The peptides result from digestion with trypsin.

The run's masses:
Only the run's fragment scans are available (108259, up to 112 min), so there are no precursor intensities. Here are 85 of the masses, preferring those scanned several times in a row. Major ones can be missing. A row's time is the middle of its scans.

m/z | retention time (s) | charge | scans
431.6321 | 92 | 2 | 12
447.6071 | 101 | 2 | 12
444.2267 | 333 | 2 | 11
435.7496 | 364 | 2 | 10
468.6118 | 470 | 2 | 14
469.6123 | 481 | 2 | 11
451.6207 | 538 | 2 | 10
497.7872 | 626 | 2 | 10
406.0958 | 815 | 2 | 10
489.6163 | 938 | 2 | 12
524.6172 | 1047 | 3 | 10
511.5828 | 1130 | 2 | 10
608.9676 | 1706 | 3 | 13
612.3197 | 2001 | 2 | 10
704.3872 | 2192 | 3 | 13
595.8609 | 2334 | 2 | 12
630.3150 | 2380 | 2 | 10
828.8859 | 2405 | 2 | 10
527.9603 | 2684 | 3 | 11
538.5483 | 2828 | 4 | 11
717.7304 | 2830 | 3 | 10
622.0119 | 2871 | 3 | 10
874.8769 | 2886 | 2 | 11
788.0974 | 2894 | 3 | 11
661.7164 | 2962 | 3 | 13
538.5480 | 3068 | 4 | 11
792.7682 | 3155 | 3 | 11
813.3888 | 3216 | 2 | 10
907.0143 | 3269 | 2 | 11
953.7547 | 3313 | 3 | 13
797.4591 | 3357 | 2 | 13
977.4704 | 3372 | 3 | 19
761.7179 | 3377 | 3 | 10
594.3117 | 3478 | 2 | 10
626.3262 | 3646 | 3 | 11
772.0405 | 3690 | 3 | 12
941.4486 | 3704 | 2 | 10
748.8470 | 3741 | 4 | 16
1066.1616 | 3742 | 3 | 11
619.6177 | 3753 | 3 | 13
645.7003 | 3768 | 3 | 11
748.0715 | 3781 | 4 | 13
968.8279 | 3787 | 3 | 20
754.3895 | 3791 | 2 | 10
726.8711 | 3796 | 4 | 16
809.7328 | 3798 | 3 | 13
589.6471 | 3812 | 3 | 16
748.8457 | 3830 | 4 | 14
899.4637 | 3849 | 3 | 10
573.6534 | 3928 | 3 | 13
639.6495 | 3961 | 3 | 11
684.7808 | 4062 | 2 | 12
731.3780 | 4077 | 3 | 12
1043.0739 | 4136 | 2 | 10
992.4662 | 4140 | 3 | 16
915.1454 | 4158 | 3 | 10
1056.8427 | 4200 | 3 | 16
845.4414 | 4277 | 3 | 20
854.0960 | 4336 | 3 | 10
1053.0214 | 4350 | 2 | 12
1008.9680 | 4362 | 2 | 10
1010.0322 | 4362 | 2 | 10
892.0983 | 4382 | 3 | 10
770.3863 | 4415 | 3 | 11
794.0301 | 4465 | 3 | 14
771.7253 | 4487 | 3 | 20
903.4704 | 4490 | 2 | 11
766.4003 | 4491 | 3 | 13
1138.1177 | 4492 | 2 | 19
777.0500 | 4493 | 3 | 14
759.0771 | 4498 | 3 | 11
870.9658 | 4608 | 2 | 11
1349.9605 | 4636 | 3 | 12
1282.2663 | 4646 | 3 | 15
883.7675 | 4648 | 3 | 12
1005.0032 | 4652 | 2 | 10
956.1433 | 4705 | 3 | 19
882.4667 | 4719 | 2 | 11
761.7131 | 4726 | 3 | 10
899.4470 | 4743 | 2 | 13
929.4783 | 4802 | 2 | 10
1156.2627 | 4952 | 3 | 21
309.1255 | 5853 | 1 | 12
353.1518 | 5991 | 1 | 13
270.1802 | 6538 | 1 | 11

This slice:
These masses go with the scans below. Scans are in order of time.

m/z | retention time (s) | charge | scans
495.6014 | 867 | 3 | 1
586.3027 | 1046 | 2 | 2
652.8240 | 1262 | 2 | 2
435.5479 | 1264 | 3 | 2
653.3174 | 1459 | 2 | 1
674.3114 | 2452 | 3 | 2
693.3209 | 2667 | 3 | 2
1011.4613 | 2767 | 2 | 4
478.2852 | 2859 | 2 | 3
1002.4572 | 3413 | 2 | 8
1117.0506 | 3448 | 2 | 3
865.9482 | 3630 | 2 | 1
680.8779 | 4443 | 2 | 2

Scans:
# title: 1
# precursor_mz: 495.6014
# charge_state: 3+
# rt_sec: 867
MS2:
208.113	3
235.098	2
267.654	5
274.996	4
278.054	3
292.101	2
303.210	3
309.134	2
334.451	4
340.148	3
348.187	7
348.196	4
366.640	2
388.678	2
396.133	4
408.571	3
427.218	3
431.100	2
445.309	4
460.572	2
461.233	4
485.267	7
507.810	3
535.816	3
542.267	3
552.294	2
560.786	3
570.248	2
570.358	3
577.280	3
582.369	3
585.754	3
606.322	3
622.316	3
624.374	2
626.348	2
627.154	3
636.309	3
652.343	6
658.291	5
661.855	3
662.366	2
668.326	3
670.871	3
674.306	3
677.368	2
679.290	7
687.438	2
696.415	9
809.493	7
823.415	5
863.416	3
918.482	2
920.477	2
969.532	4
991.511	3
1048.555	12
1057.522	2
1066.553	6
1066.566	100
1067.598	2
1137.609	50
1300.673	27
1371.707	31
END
Candidate sequences: {"IAYAPC(+57.02)INHGIKK": 0.99}
Peak labels: y4 445.309 | y5 582.369 | y6 696.415 | y7 809.493 | y8 969.532 | y8++ 485.267 | y9 1066.566 | y10 1137.609 | y11 1300.673 | y12 1371.707 | b3 348.187 | b6-H2O 658.291 | int PC(+57.02)INHG 679.290

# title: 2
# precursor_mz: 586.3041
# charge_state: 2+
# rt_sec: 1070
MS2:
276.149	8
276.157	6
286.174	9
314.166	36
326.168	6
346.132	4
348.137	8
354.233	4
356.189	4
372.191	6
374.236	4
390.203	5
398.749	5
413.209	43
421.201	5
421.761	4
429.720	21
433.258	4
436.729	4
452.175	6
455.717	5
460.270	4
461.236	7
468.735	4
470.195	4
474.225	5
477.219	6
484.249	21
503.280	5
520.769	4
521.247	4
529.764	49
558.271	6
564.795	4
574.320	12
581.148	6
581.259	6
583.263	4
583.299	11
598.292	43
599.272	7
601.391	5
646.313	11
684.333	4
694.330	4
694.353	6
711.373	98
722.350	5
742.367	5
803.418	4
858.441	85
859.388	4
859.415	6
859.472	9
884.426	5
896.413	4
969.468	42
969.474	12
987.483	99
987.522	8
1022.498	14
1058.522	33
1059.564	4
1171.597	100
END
Candidate sequences: {"IAEFLNAHEK": 0.99}
Peak labels: y2 276.157 | y3 413.209 | y4 484.249 | y5 598.292 | y6 711.373 | y6++ 356.189 | y7 858.441 | y7++ 429.720 | y8 987.483 | y9 1058.522 | y9++ 529.764 | b3 314.166 | b4 461.236 | b5 574.320 | y5-NH3 581.259 | y6-NH3 694.353 | y8-H2O 969.474 | y9-NH3++ 521.247 | b7-NH3 742.367 | a3 286.174 | parent 1171.597 | int EFL-H2O 372.191 | int EFL 390.203

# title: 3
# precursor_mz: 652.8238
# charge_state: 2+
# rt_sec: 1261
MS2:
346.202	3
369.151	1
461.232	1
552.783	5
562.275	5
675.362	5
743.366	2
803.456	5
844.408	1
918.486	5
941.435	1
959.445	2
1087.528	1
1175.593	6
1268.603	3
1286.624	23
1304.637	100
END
Candidate sequences: {"EAWDKLTDAQK": 0.99}
Peak labels: y3 346.202 | y4 461.232 | y5 562.275 | y6 675.362 | y7 803.456 | y8 918.486 | y9++ 552.783 | y10 1175.593 | b6 743.366 | b7 844.408 | b8 959.445 | y9-NH3 1087.528 | b3-H2O 369.151 | b8-H2O 941.435 | parent 1304.637

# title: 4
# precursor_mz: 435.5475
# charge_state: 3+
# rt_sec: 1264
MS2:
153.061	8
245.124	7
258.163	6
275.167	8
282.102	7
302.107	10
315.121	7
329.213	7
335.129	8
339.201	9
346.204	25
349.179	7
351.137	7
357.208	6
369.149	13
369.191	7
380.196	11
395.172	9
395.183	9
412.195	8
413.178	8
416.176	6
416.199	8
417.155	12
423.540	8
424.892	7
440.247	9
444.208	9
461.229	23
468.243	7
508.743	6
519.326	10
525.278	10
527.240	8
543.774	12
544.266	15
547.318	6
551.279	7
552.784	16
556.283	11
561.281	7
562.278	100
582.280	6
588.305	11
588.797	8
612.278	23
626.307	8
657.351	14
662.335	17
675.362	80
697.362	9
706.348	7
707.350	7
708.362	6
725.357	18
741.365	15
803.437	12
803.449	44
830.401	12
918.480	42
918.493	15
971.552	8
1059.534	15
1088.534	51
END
The same neutral mass as scan 3, in a different charge state and at about the same time. Shared peaks include scan 3's y3, y4, y5, y6, y7, y8 and y9++.
Candidate sequences: {"EAWDKLTDAQK": 0.99}
Peak labels: y2 275.167 | y3 346.204 | y4 461.229 | y5 562.278 | y6 675.362 | y7 803.449 | y8 918.493 | y9++ 552.784 | y10++ 588.305 | y4-NH3 444.208 | y5-H2O 544.266 | y6-H2O 657.351 | y9-H2O++ 543.774 | b3-H2O 369.149 | b5-H2O 612.278 | b6-H2O 725.357 | int DKL 357.208 | int TDAQ 416.176

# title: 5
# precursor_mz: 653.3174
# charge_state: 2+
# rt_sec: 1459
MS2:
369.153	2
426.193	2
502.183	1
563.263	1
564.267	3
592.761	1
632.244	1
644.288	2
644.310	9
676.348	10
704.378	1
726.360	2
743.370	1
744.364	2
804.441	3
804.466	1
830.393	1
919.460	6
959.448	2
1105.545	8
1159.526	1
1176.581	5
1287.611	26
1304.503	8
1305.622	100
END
Compared with scan 3, this peptide measures about 0.99 Da heavier. Shared peaks include scan 3's b6 and b8. Shifted by that mass: that scan's y5 to 563.263, y6 to 676.348, y7 to 804.441, y8 to 919.460, y10 to 1176.581.
Candidate sequences: {"EAWDKLTDAQ(+0.98)K": 0.95}
Peak labels: y5 563.263 | y6 676.348 | y7 804.441 | y8 919.460 | y9 1105.545 | y10 1176.581 | b4 502.183 | b6 743.370 | b8 959.448 | b10 1159.526 | b3-H2O 369.153 | parent-H2O++ 644.310 | parent 1305.622

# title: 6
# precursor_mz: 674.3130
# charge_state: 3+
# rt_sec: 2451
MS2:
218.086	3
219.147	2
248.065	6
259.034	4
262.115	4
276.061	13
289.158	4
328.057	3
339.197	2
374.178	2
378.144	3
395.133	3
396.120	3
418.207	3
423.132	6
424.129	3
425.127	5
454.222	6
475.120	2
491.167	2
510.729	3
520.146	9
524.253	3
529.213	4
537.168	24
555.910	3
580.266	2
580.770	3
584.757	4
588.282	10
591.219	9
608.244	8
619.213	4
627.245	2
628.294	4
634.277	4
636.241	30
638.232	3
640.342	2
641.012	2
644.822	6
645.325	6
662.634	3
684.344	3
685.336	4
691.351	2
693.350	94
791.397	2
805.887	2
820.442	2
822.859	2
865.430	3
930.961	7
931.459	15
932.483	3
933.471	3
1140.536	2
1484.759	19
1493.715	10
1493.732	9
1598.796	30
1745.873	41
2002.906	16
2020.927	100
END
Candidate sequences: {"C(+57.02)DFNVPLQDGKITDENR": 0.99}
Peak labels: y2 289.158 | y3 418.207 | y5 634.277 | y6++ 374.178 | y8 932.483 | y9++ 524.253 | y10++ 588.282 | y11++ 644.822 | y12++ 693.350 | y13 1484.759 | y14 1598.796 | y15 1745.873 | y16++ 930.961 | b2 276.061 | b3 423.132 | b4 537.168 | b5 636.241 | y12-H2O++ 684.344 | y14-NH3++ 791.397 | b4-NH3 520.146 | b5-NH3 619.213 | b12-H2O++ 685.336 | a2 248.065 | a3 395.133 | a5 608.244 | parent 2020.927 | int FN 262.115 | y11++ iso1 645.325 | y16++ iso1 931.459

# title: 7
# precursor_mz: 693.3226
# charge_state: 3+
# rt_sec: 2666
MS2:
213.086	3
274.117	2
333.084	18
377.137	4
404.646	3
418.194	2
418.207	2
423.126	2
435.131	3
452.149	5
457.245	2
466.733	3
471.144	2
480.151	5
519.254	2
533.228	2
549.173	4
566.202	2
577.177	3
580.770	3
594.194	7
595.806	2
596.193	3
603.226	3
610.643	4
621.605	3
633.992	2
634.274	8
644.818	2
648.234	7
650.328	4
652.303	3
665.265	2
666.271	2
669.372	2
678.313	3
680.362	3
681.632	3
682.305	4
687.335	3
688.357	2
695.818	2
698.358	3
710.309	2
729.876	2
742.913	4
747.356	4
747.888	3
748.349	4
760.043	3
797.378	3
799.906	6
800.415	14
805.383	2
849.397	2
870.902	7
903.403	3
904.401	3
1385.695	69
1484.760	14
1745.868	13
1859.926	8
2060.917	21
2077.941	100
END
Compared with scan 6, the neutral mass is about 57.03 Da heavier. Shared peaks include scan 6's y3, y5, y11++, y13 and y15. Moved by the same mass: that scan's b2 to 333.084, b3 to 480.151, b4 to 594.194.
Candidate sequences: {"(+57.02)-C(+57.02)DFNVPLQDGKITDENR": 0.70}
Peak labels: y3 418.207 | y4 533.228 | y5 634.274 | y6 747.356 | y11++ 644.818 | y12 1385.695 | y13 1484.760 | y14++ 799.906 | y15 1745.868 | b2 333.084 | b3 480.151 | b4 594.194 | b7 903.403 | a4 566.202 | parent 2077.941 | b7 iso1 904.401

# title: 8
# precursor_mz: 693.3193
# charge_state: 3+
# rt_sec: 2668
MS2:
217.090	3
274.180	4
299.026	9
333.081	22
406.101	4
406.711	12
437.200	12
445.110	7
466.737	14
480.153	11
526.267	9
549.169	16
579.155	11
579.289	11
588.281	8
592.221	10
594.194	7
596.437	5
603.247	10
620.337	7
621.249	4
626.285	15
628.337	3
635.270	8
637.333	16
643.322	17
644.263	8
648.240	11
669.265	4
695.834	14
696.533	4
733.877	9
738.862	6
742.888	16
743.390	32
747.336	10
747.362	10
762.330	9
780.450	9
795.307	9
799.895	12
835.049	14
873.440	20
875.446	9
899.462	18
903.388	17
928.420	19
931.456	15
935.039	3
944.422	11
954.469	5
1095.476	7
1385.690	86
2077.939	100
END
Against scan 6, this peptide measures about 57.02 Da heavier. The peaks in common include scan 6's y10++. Moved by the same mass: that scan's b2 to 333.081, b3 to 480.153, b4 to 594.194.
Candidate sequences: {"(+57.02)-C(+57.02)DFNVPLQDGKITDENR": 0.70}
Peak labels: y6 747.362 | y7 875.446 | y8++ 466.737 | y10++ 588.281 | y12 1385.690 | y13++ 742.888 | y14++ 799.895 | y15++ 873.440 | b2 333.081 | b3 480.153 | b4 594.194 | b7 903.388 | y10-H2O++ 579.289 | y13-H2O++ 733.877 | parent 2077.939

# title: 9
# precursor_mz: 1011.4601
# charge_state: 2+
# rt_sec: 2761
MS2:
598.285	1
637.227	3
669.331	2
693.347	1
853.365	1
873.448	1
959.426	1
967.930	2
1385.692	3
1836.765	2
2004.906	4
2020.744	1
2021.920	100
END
Candidate sequences: {"C(+57.02)DFN(+0.98)VPLQDGKITDENR": 0.50, "C(+57.02)DFNVPLQDGKITDENR with an M+1 precursor": 0.10}
Peak labels, assuming the first: y12 1385.692 | y12++ 693.347 | b5 637.227 | parent 2021.920

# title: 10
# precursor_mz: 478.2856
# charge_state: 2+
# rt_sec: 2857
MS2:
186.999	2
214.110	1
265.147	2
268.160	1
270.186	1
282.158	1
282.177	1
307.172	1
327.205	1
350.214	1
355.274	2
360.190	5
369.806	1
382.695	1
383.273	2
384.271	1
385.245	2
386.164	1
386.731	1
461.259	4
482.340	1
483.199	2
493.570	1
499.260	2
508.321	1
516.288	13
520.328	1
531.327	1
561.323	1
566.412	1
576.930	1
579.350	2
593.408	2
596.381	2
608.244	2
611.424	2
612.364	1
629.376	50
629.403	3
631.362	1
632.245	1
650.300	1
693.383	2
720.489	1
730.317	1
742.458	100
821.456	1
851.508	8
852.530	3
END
Candidate sequences: {"NVILRPLM": 0.95}
Peak labels: y3 360.190 | y4 516.288 | y5 629.376 | y6 742.458 | b3 327.205 | b5 596.381 | y4-NH3 499.260 | y5-NH3 612.364 | b5-NH3 579.350 | int ILR 383.273 | int VILR 482.340

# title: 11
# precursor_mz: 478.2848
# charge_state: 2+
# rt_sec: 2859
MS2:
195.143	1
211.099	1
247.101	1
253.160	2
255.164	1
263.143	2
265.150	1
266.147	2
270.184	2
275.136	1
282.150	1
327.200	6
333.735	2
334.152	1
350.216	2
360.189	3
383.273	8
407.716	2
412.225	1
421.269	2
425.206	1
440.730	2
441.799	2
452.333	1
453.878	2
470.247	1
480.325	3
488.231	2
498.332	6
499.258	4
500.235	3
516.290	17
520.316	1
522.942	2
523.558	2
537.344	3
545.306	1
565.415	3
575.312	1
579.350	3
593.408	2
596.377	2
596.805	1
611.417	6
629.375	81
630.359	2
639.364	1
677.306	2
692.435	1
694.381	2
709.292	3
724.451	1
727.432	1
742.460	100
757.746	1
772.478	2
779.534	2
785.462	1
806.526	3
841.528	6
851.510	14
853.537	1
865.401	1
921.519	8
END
Same precursor as scan 10 and at about the same time. Shared peaks include that scan's b3, b5, y3, y4, y5 and y6.
Candidate sequences: {"NVILRPLM": 0.99}
Peak labels: y2 263.143 | y3 360.189 | y4 516.290 | y5 629.375 | y6 742.460 | y7 841.528 | y7++ 421.269 | b3 327.200 | b5 596.377 | b7 806.526 | y4-NH3 499.258 | b5-NH3 579.350 | int ILR 383.273 | int ILRP 480.325

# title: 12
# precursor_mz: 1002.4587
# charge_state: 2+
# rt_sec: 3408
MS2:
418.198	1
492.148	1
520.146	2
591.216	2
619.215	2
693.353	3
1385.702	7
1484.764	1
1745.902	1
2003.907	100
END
Candidate sequences: {"C(+39.99)DFNVPLQDGKITDENR": 0.35}
Peak labels: y3 418.198 | y12 1385.702 | y12++ 693.353 | y13 1484.764 | y15 1745.902 | b4 520.146 | b5 619.215 | a5 591.216 | parent 2003.907

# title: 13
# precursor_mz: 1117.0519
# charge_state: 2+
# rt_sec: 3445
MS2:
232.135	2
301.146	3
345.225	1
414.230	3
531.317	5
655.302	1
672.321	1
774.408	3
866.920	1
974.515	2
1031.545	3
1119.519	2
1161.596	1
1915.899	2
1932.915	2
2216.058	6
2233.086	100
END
Candidate sequences: {"NSVISNGC(+57.02)QIEGTVENSVIGR": 0.90}
Peak labels: y2 232.135 | y3 345.225 | y5 531.317 | y7 774.408 | y9 974.515 | y10 1031.545 | y16++ 866.920 | y18 1932.915 | b3 301.146 | b4 414.230 | b7 672.321 | y18-NH3 1915.899 | b7-NH3 655.302

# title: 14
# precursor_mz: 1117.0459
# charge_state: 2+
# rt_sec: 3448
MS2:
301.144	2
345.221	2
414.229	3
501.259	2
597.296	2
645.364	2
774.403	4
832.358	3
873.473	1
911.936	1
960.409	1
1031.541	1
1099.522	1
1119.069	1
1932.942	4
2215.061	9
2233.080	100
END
Same precursor as scan 13 and at about the same time. The peaks in common include scan 13's b3, b4, y3, y7, y10 and y18.
Candidate sequences: {"NSVISNGC(+57.02)QIEGTVENSVIGR": 0.99}
Peak labels: y3 345.221 | y6 645.364 | y7 774.403 | y8 873.473 | y10 1031.541 | y18 1932.942 | b3 301.144 | b4 414.229 | b5 501.259 | b8 832.358 | b9 960.409 | b6-H2O 597.296 | parent 2233.080

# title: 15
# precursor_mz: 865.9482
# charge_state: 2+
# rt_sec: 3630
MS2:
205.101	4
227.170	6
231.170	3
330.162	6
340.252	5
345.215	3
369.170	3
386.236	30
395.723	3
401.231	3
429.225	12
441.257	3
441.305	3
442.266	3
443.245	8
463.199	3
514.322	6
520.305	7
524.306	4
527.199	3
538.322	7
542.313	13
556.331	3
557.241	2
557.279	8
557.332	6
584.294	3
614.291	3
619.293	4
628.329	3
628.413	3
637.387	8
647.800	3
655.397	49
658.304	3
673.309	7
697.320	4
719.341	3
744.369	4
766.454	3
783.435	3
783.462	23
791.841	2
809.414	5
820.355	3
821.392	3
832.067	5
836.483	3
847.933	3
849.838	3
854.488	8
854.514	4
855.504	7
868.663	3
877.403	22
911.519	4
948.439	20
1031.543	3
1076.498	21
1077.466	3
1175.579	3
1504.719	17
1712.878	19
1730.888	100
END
Candidate sequences: {"LLLTDVQAGFDGDPAAK": 0.99}
Peak labels: y4 386.236 | y7 673.309 | y9 877.403 | y10 948.439 | y11 1076.498 | y12 1175.579 | y15 1504.719 | y16++ 809.414 | b4 441.305 | b5 556.331 | b6 655.397 | b7 783.462 | b8 854.488 | b9 911.519 | b5-H2O 538.322 | b6-H2O 637.387 | b8-H2O 836.483 | parent 1730.888 | int LTD 330.162 | int LLTD 443.245

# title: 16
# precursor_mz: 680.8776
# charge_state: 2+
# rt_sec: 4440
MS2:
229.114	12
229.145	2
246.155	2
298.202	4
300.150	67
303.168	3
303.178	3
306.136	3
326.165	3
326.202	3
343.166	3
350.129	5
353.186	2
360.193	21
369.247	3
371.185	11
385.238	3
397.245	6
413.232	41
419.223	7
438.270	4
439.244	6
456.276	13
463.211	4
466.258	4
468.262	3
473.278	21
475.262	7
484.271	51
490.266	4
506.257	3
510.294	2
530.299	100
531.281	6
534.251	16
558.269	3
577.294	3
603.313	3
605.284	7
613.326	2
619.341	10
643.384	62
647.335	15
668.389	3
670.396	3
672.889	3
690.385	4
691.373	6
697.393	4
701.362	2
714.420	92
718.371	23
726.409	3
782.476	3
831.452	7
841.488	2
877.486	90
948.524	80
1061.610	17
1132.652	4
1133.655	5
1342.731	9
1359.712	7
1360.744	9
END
Candidate sequences: {"DIALAYALGIGGAR": 0.99}
Peak labels: y2 246.155 | y3 303.178 | y4 360.193 | y5 473.278 | y6 530.299 | y7 643.384 | y8 714.420 | y9 877.486 | y9++ 439.244 | y10 948.524 | y11 1061.610 | y12 1132.652 | b2 229.114 | b3 300.150 | b4 413.232 | b5 484.271 | b6 647.335 | b7 718.371 | b8 831.452 | y4-NH3 343.166 | y8-NH3 697.393 | b5-H2O 466.258 | a5 456.276 | a6 619.341 | parent 1360.744 | int IALA 369.247 | int ALAY 419.223 | y12 iso1 1133.655

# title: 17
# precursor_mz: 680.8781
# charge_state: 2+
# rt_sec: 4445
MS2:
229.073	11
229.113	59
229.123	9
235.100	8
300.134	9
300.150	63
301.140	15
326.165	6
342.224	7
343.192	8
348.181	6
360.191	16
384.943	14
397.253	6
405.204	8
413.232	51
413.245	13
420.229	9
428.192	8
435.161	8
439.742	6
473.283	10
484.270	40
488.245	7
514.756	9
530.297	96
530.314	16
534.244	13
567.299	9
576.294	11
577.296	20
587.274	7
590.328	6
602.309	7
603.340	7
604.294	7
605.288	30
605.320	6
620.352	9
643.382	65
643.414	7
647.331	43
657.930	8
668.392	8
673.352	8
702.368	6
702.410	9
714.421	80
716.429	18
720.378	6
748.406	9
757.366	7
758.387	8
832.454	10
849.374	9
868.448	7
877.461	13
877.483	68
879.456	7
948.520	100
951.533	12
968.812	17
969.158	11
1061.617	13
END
Same precursor as scan 16 and at about the same time. The peaks in common include that scan's y4, y5, y6, y7, y8, y9, y10 and y11.
Candidate sequences: {"DIALAYALGIGGAR": 0.99}
Peak labels: y4 360.191 | y5 473.283 | y6 530.297 | y7 643.382 | y8 714.421 | y9 877.483 | y10 948.520 | y11 1061.617 | b2 229.113 | b3 300.150 | b4 413.245 | b5 484.270 | b6 647.331

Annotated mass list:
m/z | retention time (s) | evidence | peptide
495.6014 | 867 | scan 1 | IAYAPC(+57.02)INHGIKK
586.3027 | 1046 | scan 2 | IAEFLNAHEK
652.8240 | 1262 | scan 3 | EAWDKLTDAQK
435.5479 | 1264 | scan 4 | EAWDKLTDAQK
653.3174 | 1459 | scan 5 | EAWDKLTDAQ(+0.98)K
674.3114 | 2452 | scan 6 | C(+57.02)DFNVPLQDGKITDENR
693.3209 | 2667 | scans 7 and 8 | (+57.02)-C(+57.02)DFNVPLQDGKITDENR (uncertain)
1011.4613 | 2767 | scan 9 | C(+57.02)DFN(+0.98)VPLQDGKITDENR (only a guess)
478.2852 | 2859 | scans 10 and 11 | NVILRPLM
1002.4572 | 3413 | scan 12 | C(+39.99)DFNVPLQDGKITDENR (only a guess)
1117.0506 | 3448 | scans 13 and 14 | NSVISNGC(+57.02)QIEGTVENSVIGR
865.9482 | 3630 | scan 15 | LLLTDVQAGFDGDPAAK
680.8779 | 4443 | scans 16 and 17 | DIALAYALGIGGAR